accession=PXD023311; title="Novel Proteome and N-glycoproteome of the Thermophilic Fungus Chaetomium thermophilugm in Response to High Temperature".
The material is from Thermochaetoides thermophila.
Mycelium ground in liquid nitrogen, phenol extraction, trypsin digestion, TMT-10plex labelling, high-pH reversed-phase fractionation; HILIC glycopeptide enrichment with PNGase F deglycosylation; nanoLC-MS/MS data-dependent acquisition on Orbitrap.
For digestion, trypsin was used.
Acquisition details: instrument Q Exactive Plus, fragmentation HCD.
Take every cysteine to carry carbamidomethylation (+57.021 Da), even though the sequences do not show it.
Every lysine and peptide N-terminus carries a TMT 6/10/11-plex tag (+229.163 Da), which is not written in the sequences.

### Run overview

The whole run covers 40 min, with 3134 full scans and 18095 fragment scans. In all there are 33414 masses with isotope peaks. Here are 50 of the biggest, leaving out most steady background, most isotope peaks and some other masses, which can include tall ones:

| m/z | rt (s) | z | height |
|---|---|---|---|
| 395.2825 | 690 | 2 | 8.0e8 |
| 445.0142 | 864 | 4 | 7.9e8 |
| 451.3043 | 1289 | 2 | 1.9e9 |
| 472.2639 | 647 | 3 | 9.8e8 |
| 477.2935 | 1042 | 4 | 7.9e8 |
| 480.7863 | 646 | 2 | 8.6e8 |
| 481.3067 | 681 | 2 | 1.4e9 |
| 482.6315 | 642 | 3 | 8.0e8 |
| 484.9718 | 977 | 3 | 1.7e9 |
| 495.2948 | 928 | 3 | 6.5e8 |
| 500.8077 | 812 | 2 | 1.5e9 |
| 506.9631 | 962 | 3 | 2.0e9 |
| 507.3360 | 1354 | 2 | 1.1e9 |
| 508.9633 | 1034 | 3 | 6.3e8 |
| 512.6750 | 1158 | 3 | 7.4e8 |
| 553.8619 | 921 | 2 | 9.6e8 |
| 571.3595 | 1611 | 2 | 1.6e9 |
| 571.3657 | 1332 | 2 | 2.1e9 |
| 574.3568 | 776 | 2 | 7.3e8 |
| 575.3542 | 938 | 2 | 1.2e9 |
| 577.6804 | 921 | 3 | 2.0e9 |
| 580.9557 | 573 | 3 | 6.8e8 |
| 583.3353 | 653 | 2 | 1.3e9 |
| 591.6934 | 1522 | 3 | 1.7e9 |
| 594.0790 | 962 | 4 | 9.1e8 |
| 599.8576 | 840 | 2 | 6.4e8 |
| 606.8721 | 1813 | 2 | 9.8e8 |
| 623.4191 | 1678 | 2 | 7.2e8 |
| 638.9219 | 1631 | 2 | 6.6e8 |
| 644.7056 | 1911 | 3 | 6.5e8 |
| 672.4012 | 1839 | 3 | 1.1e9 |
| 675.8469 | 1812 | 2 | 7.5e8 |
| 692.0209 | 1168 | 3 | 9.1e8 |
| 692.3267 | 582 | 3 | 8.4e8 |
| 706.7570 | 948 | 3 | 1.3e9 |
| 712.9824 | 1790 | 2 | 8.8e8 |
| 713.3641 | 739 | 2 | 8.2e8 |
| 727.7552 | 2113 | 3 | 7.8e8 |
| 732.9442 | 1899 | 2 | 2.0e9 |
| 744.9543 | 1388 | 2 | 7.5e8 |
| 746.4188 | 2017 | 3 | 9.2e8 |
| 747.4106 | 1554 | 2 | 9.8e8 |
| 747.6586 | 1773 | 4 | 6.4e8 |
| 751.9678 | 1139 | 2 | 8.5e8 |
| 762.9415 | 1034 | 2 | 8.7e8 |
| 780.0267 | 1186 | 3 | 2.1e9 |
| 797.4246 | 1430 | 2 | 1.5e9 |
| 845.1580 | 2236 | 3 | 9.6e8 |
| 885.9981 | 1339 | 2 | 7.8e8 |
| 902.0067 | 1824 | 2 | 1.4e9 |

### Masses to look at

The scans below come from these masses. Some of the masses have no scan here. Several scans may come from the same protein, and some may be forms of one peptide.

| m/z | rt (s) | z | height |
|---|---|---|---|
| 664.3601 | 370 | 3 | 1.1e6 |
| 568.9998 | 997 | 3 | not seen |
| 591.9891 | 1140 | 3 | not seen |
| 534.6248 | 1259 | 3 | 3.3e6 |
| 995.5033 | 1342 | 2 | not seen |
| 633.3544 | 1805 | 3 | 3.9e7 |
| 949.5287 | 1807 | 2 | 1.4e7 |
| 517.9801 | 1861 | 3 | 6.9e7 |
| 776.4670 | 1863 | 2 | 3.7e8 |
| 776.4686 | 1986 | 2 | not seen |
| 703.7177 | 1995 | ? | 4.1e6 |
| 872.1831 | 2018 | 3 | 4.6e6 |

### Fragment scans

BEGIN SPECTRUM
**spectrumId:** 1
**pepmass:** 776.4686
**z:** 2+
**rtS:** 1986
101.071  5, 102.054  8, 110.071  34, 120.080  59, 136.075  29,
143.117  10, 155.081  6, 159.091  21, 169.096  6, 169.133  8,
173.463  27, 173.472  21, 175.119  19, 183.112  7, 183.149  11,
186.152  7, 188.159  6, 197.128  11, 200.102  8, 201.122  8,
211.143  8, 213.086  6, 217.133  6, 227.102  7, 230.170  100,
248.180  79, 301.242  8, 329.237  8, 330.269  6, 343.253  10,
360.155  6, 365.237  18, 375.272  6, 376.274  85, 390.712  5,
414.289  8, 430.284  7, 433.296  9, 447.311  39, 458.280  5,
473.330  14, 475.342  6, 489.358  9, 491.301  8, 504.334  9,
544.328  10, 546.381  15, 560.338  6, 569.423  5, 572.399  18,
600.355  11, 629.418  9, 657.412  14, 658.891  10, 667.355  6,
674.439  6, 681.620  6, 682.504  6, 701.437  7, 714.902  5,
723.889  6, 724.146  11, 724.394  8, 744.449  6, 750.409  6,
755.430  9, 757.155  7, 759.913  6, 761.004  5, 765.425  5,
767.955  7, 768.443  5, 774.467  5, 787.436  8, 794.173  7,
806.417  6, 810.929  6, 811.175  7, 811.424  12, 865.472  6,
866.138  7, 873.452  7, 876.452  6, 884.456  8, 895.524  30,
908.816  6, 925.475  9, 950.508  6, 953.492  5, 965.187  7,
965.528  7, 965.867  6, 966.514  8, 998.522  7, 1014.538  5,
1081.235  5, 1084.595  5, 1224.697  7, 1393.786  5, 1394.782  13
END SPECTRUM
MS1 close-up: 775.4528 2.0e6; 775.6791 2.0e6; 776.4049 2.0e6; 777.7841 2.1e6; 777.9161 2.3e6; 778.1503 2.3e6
Plausible peptides: {"VTNLPFFQK": "very strong, 98%"}
Source protein: Carboxylic ester hydrolase (CTHT_0020750, G0S3E7, Chaetomium thermophilum)
Fragment ions: y(1) at 376.274, y(2) at 504.334, y(5) at 895.524, b(1) at 329.237, b(2) at 430.284, b(3) at 544.328, b(4) at 657.412, a(1) at 301.242, a(4) at 629.418, precursor-NH3^2 at 767.955, immonium Q at 101.071, immonium F at 120.080, cleaved tag at 230.170

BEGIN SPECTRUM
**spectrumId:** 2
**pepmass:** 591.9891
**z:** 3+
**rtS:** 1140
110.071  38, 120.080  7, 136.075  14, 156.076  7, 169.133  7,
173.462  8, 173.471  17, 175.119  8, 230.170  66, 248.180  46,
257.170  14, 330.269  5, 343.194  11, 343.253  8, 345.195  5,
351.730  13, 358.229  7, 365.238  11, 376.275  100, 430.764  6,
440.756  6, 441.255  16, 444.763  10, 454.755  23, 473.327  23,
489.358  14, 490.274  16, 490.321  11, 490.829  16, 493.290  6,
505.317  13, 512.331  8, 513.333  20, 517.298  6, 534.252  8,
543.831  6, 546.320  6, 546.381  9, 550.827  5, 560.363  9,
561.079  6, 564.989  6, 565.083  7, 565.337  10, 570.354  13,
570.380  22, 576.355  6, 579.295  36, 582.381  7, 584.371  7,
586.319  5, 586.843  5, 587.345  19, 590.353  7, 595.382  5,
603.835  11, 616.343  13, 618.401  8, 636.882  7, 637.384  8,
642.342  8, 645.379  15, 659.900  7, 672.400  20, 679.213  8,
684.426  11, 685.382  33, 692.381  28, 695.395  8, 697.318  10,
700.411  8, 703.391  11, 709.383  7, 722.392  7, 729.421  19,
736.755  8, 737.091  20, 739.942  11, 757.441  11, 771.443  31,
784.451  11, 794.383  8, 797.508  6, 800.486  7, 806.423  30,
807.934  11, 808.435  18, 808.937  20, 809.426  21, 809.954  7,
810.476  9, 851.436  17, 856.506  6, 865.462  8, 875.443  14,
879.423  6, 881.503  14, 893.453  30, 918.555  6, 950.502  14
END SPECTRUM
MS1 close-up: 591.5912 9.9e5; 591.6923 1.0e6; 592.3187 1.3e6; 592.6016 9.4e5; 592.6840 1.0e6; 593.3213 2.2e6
Plausible peptides: {"SFDLNSPVDGHK": "very strong, 99%"}
Source protein: GTPase activator-like protein (CTHT_0061860, G0SFF5, Chaetomium thermophilum)
Fragment ions: y(1) at 376.275, y(2) at 513.333, y(2)^2 at 257.170, y(3) at 570.354, y(4) at 685.382, y(4)^2 at 343.194, y(5) at 784.451, y(6) at 881.503, y(6)^2 at 441.255, b(3) at 579.295, b(4) at 692.381, b(5) at 806.423, b(6) at 893.453, b(6)-H2O at 875.443, a(6) at 865.462, precursor-NH3^3 at 586.319, immonium H at 110.071, immonium F at 120.080, cleaved tag at 230.170

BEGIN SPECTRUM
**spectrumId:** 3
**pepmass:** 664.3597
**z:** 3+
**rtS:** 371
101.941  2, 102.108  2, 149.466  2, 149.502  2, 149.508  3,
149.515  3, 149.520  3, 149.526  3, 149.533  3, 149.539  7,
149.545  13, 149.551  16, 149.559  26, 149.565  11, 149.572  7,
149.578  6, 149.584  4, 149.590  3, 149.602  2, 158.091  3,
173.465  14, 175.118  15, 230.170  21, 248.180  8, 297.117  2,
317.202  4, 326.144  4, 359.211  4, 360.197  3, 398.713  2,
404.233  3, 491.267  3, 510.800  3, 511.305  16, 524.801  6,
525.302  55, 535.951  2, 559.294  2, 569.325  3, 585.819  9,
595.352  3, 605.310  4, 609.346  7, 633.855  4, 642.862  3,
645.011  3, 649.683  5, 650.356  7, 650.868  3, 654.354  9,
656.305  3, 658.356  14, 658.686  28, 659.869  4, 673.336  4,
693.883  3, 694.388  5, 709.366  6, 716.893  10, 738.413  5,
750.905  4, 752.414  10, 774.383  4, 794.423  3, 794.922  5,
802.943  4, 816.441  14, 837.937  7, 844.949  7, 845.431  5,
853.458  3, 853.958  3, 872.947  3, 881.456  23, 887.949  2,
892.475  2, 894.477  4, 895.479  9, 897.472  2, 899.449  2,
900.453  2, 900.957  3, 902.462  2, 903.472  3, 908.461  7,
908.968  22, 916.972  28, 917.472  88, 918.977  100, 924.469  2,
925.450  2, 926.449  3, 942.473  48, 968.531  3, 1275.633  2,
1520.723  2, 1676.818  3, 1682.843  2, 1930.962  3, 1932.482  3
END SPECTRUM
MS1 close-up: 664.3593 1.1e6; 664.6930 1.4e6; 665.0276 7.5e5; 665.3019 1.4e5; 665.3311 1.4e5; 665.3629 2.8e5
Plausible peptides: {"SSSNSKPATNAQGQR": "very strong, 99%"}
Source protein: Uncharacterized protein (CTHT_0002860, G0RZG3, Chaetomium thermophilum)
Fragment ions: y(1) at 175.118, y(3) at 360.197, y(5) at 559.294, y(6) at 673.336, y(7) at 774.383, y(9) at 942.473, y(11)^2 at 693.883, y(12)^2 at 750.905, y(13)^2 at 794.423, y(14)^2 at 837.937, b(1) at 317.202, b(2) at 404.233, b(3) at 491.267, b(4) at 605.310, b(6)^2 at 525.302, b(8)^2 at 609.346, b(9)^2 at 659.869, b(10)^2 at 716.893, b(11)^2 at 752.414, b(12)^2 at 816.441, b(13)^2 at 844.949, y(1)-NH3 at 158.091, y(6)-NH3 at 656.305, y(9)-H2O at 924.469, y(9)-NH3 at 925.450, b(9)-H2O^2 at 650.868, precursor-H2O^3 at 658.356, precursor-NH3^3 at 658.686, cleaved tag at 230.170, y(13)^2 isotope at 794.922

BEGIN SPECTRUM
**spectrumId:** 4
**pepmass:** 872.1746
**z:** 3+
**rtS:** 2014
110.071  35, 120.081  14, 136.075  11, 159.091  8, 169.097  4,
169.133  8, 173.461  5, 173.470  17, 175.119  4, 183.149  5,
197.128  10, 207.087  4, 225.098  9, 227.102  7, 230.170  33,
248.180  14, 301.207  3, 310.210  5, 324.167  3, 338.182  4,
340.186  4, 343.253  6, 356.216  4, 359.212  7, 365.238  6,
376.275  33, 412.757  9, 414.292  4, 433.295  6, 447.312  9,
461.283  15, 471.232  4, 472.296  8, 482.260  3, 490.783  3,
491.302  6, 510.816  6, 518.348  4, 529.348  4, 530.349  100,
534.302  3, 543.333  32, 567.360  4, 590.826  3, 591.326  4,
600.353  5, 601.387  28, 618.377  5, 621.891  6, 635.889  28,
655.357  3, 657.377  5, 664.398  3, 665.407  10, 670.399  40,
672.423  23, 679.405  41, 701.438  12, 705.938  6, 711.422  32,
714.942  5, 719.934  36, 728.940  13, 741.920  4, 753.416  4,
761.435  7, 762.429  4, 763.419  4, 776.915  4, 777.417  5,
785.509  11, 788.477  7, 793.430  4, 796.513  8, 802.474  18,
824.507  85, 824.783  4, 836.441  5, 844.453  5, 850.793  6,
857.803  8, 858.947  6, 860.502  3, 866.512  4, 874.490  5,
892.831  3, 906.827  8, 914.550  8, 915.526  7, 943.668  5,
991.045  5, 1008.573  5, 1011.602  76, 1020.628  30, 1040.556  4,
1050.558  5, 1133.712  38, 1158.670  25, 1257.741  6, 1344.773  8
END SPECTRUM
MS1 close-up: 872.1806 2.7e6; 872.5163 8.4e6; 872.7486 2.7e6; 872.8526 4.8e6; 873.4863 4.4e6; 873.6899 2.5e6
Plausible peptides: {"ELAPALPVLHSVFPELAAPGK": "strong, 90%"}
Source protein: Indole-diterpene biosynthesis protein PaxU (CTHT_0000690, G0RYV3, Chaetomium thermophilum)
Fragment ions: y(1) at 376.275, y(2) at 433.295, y(3) at 530.349, y(4) at 601.387, y(5) at 672.423, y(6) at 785.509, y(7) at 914.550, y(8) at 1011.602, y(9) at 1158.670, y(10) at 1257.741, y(11) at 1344.773, b(1) at 359.212, b(2) at 472.296, b(3) at 543.333, b(5) at 711.422, b(6) at 824.507, b(8) at 1020.628, b(9) at 1133.712, b(10)^2 at 635.889, b(11)^2 at 679.405, b(12)^2 at 728.940, b(13)^2 at 802.474, b(15)^2 at 915.526, b(11)-H2O^2 at 670.399, b(12)-H2O^2 at 719.934, a(6) at 796.513, precursor-NH3^3 at 866.512, AP internal at 169.097, PV-CO internal at 169.133, PV internal at 197.128, HS-H2O internal at 207.087, HS internal at 225.098, PE internal at 227.102, LPV internal at 310.210, HSV internal at 324.167, LHS internal at 338.182, PEL internal at 340.186, HSVF internal at 471.232, PELAA internal at 482.260, PVLHS internal at 534.302, immonium H at 110.071, immonium F at 120.081, cleaved tag at 230.170

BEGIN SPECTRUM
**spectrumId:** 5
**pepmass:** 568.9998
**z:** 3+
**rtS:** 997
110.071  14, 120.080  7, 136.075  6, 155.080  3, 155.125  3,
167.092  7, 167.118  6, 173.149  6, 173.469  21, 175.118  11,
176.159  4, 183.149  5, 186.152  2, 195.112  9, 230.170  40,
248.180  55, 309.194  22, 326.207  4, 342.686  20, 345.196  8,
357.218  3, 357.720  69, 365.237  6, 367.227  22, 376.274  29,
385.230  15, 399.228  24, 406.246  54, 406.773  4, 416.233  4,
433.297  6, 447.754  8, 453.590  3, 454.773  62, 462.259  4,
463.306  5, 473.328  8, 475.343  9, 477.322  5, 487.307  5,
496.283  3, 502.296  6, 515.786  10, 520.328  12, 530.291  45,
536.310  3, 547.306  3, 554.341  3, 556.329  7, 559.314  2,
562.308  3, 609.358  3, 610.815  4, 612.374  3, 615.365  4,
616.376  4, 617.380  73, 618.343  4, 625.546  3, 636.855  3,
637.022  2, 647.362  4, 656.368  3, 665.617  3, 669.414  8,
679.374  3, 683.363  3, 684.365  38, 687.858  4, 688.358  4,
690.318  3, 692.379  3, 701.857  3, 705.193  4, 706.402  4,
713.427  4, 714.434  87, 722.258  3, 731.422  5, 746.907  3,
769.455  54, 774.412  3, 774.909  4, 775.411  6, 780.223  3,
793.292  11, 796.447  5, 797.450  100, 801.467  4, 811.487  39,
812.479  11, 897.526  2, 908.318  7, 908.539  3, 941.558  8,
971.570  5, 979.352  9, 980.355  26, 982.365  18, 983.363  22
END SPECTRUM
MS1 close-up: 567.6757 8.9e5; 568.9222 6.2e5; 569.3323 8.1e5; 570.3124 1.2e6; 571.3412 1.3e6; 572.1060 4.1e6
Plausible peptides: {"HYPGLPPPPGSK": "very strong, 99%"}
Source protein: Uncharacterized protein (CTHT_0002860, G0RZG3, Chaetomium thermophilum)
Fragment ions: y(1) at 376.274, y(2) at 463.306, y(3) at 520.328, y(4) at 617.380, y(4)^2 at 309.194, y(5) at 714.434, y(5)^2 at 357.720, y(6) at 811.487, y(6)^2 at 406.246, y(7) at 908.539, y(7)^2 at 454.773, b(1) at 367.227, b(2) at 530.291, b(4) at 684.365, b(4)^2 at 342.686, b(5) at 797.450, b(5)^2 at 399.228, b(6)^2 at 447.754, b(7)^2 at 496.283, a(2) at 502.296, a(4) at 656.368, a(5) at 769.455, PG internal at 155.080, PP-CO internal at 167.118, PP internal at 195.112, immonium H at 110.071, immonium Y at 136.075, cleaved tag at 230.170

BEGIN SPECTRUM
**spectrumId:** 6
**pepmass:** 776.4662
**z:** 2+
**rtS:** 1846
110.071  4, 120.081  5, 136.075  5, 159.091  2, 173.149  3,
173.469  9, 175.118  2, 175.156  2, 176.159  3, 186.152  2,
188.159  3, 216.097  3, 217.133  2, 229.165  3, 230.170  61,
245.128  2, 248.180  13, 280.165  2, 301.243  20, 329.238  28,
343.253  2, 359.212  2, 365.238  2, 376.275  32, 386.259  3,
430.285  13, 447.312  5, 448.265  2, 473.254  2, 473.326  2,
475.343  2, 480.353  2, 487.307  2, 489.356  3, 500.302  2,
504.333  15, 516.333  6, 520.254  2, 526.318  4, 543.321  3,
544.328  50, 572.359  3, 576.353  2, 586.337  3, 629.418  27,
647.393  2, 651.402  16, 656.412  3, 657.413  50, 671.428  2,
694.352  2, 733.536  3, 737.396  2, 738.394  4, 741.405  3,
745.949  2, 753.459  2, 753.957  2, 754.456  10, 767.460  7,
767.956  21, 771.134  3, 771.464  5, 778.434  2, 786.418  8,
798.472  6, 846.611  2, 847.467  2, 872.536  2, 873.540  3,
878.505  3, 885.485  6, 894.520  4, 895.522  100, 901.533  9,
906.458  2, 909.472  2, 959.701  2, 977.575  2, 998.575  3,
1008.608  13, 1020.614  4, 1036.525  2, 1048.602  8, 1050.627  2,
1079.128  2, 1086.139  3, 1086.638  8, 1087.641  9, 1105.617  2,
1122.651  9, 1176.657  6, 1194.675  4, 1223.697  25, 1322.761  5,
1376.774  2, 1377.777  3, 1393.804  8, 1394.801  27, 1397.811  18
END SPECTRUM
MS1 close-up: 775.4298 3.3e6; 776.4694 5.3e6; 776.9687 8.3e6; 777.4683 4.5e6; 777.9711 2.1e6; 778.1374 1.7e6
Same precursor as scan 1, but 2 min earlier. Recurring here: that scan's b(1), b(2), b(3), b(4), y(1), y(2) and y(5).
Plausible peptides: {"VTNLPFFQK": "very strong, 99%"}
Source protein: Carboxylic ester hydrolase (CTHT_0020750, G0S3E7, Chaetomium thermophilum)
Fragment ions: y(1) at 376.275, y(2) at 504.333, y(3) at 651.402, y(4) at 798.472, y(5) at 895.522, y(5)^2 at 448.265, y(6) at 1008.608, y(7) at 1122.651, y(8) at 1223.697, b(1) at 329.238, b(2) at 430.285, b(3) at 544.328, b(4) at 657.413, b(6) at 901.533, b(7) at 1048.602, b(8) at 1176.657, y(2)-NH3 at 487.307, y(7)-NH3 at 1105.617, b(3)-H2O at 526.318, a(1) at 301.243, a(3) at 516.333, a(4) at 629.418, a(6) at 873.540, precursor-H2O^2 at 767.460, precursor-NH3^2 at 767.956, TN internal at 216.097, PF-CO internal at 217.133, PF internal at 245.128, PFFQ internal at 520.254, immonium F at 120.081, cleaved tag at 230.170

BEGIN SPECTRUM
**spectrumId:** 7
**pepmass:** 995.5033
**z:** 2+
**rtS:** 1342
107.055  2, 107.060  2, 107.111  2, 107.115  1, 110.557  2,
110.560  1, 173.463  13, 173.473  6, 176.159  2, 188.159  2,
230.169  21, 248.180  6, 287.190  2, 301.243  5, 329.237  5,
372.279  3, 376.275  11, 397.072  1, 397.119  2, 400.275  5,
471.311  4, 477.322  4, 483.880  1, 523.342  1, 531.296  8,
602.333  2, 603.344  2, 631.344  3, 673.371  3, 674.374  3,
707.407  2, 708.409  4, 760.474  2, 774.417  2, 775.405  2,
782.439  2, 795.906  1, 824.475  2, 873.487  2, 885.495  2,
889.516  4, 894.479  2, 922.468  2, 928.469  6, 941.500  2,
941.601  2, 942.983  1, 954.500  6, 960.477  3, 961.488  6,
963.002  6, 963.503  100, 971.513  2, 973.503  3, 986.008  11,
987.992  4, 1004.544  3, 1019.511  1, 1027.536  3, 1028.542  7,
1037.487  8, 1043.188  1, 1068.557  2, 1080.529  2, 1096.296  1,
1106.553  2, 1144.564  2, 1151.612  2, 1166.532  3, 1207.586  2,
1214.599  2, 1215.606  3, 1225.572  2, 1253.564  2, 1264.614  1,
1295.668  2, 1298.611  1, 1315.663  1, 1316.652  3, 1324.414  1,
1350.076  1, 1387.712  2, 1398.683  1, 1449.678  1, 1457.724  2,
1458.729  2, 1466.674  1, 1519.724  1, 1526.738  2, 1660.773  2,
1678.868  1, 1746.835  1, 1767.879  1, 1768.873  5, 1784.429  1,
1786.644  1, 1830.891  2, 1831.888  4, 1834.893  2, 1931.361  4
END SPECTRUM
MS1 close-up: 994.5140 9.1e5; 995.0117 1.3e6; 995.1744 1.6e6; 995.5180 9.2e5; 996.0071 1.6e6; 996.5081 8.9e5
Plausible peptides: {"GLACGSFDESM(ox)LTK": "strong, 90%"}
Source protein: Putative heme binding protein (CTHT_0035090, G0S6P2, Chaetomium thermophilum)
Fragment ions: y(1) at 376.275, y(2) at 477.322, y(5) at 824.475, y(7) at 1068.557, y(8) at 1215.606, b(1) at 287.190, b(2) at 400.275, b(3) at 471.311, b(4) at 631.344, b(6) at 775.405, b(7) at 922.468, b(8) at 1037.487, b(9) at 1166.532, b(10) at 1253.564, y(5)-CH4SO at 760.474, y(6)-CH4SO at 889.516, y(7)-CH4SO at 1004.544, y(8)-CH4SO at 1151.612, y(10)-CH4SO at 1295.668, y(12)-CH4SO at 1526.738, b(12)-CH4SO at 1449.678, a(2) at 372.279, a(4) at 603.344, a(10) at 1225.572, precursor-CH4SO^2 at 963.503, cleaved tag at 230.169

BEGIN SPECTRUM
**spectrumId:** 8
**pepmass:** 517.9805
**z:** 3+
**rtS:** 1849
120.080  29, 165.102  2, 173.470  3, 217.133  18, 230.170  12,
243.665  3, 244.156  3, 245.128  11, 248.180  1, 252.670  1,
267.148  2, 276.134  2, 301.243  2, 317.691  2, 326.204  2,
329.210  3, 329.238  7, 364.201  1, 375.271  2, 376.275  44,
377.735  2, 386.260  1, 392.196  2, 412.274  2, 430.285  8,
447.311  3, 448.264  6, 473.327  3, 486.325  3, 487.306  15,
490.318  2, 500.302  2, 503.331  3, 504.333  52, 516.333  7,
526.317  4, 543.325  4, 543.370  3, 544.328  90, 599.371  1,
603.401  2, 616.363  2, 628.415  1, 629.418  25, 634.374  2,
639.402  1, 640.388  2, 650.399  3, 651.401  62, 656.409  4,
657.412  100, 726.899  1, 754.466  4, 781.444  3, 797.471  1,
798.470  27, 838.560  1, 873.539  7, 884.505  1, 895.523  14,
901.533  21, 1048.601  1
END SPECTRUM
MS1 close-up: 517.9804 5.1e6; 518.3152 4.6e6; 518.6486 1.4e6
Same neutral mass as scan 6, at another charge and at about the same time. The peaks in common include that scan's b(6), b(7), y(1), y(2), y(3), y(4), y(5) and y(5)^2.
Plausible peptides: {"VTNLPFFQK": "very strong, 99%"}
Source protein: Carboxylic ester hydrolase (CTHT_0020750, G0S3E7, Chaetomium thermophilum)
Fragment ions: y(1) at 376.275, y(2) at 504.333, y(2)^2 at 252.670, y(3) at 651.401, y(3)^2 at 326.204, y(4) at 798.470, y(5) at 895.523, y(5)^2 at 448.264, b(1) at 329.238, b(2) at 430.285, b(3) at 544.328, b(4) at 657.412, b(5) at 754.466, b(6) at 901.533, b(7) at 1048.601, y(2)-H2O at 486.325, y(2)-NH3 at 487.306, y(2)-NH3^2 at 244.156, y(3)-NH3 at 634.374, y(3)-NH3^2 at 317.691, y(4)-NH3 at 781.444, b(2)-H2O at 412.274, b(3)-H2O at 526.317, b(4)-H2O at 639.402, b(4)-NH3 at 640.388, b(6)-NH3 at 884.505, a(1) at 301.243, a(3) at 516.333, a(4) at 629.418, a(6) at 873.539, PF-CO internal at 217.133, PF internal at 245.128, FQ internal at 276.134, PFF internal at 392.196, immonium F at 120.080, cleaved tag at 230.170

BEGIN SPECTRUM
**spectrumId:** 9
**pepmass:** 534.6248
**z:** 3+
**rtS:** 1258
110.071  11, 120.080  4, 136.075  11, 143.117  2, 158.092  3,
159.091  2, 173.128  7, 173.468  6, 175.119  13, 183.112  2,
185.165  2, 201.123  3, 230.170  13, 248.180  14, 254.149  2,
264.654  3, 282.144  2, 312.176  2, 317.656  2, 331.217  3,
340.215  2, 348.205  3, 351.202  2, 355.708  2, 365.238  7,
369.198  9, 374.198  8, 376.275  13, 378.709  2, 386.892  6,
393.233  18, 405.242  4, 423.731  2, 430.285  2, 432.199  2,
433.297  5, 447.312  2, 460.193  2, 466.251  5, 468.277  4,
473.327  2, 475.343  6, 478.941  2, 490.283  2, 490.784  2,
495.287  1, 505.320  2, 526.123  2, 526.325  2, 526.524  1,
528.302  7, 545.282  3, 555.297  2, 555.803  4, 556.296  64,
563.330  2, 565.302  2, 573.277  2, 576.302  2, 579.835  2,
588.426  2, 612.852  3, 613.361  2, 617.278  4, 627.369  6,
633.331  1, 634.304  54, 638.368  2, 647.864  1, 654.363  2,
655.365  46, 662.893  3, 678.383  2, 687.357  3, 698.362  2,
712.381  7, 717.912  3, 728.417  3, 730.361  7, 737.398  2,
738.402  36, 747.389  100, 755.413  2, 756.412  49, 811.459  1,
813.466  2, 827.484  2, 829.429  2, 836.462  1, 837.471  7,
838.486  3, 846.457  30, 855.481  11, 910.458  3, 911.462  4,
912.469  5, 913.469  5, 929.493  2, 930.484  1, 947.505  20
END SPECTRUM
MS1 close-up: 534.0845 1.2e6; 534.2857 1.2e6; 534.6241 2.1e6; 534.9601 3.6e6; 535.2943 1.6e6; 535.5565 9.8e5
Plausible peptides: no peptide assigned

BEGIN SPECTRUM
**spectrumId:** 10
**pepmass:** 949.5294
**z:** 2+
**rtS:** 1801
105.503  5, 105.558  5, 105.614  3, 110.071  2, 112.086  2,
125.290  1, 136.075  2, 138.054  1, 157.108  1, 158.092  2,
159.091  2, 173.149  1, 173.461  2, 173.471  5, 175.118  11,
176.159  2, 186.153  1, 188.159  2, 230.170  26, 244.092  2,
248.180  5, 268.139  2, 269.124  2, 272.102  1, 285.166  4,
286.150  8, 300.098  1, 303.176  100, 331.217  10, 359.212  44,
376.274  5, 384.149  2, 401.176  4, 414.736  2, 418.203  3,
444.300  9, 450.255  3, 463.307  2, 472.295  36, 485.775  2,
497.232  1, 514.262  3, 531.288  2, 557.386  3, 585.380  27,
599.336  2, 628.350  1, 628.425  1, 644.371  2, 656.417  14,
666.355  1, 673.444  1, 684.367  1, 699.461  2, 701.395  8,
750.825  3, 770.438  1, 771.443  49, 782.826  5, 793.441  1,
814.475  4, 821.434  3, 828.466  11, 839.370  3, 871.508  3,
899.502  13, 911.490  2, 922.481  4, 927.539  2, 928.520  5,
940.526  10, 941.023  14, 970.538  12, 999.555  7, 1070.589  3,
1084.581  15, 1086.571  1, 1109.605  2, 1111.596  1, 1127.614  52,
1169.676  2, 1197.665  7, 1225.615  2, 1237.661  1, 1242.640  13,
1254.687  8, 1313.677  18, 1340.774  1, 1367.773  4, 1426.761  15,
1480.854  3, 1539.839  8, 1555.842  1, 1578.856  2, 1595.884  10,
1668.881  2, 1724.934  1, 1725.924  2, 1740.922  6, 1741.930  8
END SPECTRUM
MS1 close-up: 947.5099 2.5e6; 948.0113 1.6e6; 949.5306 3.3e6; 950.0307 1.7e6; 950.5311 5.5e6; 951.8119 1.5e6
Plausible peptides: {"EILADGAANLGLLDQR": "very strong, 99%"}
Source protein: Carboxylic ester hydrolase (CTHT_0020750, G0S3E7, Chaetomium thermophilum)
Fragment ions: y(1) at 175.118, y(2) at 303.176, y(3) at 418.203, y(4) at 531.288, y(5) at 644.371, y(6) at 701.395, y(7) at 814.475, y(8) at 928.520, y(9) at 999.555, y(10) at 1070.589, y(11) at 1127.614, y(12) at 1242.640, y(13) at 1313.677, y(14) at 1426.761, y(15) at 1539.839, b(1) at 359.212, b(2) at 472.295, b(3) at 585.380, b(4) at 656.417, b(5) at 771.443, b(6) at 828.466, b(7) at 899.502, b(8) at 970.538, b(9) at 1084.581, b(10) at 1197.665, b(11) at 1254.687, b(12) at 1367.773, b(13) at 1480.854, b(14) at 1595.884, y(1)-H2O at 157.108, y(1)-NH3 at 158.092, y(2)-H2O at 285.166, y(2)-NH3 at 286.150, y(3)-NH3 at 401.176, y(4)-NH3 at 514.262, y(6)-NH3 at 684.367, y(8)-NH3 at 911.490, y(11)-H2O at 1109.605, y(12)-NH3 at 1225.615, b(11)-NH3 at 1237.661, b(14)-NH3 at 1578.856, a(1) at 331.217, a(2) at 444.300, a(3) at 557.386, a(4) at 628.425, a(7) at 871.508, a(10) at 1169.676, precursor-H2O^2 at 940.526, precursor-NH3^2 at 941.023, DQ internal at 244.092, immonium R-NH3 at 112.086, cleaved tag at 230.170

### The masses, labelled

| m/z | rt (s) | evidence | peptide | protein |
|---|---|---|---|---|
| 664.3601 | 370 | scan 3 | SSSNSKPATNAQGQR | Uncharacterized protein (G0RZG3) |
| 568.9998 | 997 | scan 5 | HYPGLPPPPGSK | Uncharacterized protein (G0RZG3) |
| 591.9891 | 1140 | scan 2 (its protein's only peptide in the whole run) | SFDLNSPVDGHK | GTPase activator-like protein (G0SFF5) (rests on one peptide) |
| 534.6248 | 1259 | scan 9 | unknown | - |
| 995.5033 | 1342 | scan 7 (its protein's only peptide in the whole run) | GLACGSFDESM(ox)LTK | Putative heme binding protein (G0S6P2) (rests on one peptide) |
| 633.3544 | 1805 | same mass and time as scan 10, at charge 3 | EILADGAANLGLLDQR | Carboxylic ester hydrolase (G0S3E7) |
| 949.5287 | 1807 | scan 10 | EILADGAANLGLLDQR | Carboxylic ester hydrolase (G0S3E7) |
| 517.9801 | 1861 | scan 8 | VTNLPFFQK | Carboxylic ester hydrolase (G0S3E7) |
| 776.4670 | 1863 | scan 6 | VTNLPFFQK | Carboxylic ester hydrolase (G0S3E7) |
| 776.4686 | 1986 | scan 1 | VTNLPFFQK | Carboxylic ester hydrolase (G0S3E7) |
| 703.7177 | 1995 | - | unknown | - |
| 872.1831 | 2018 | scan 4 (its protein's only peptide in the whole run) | ELAPALPVLHSVFPELAAPGK | Indole-diterpene biosynthesis protein PaxU (G0RYV3) (rests on one peptide) |

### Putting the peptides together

- Scans 1, 6, 8 and 10: 2 peptides of Carboxylic ester hydrolase (CTHT_0020750, G0S3E7, Chaetomium thermophilum). These scans cover residues 111-119 and 198-213 of its 576 residues.
- Scans 3 and 5: 2 peptides of Uncharacterized protein (CTHT_0002860, G0RZG3, Chaetomium thermophilum). These scans cover residues 47-61 and 103-114 of its 283 residues.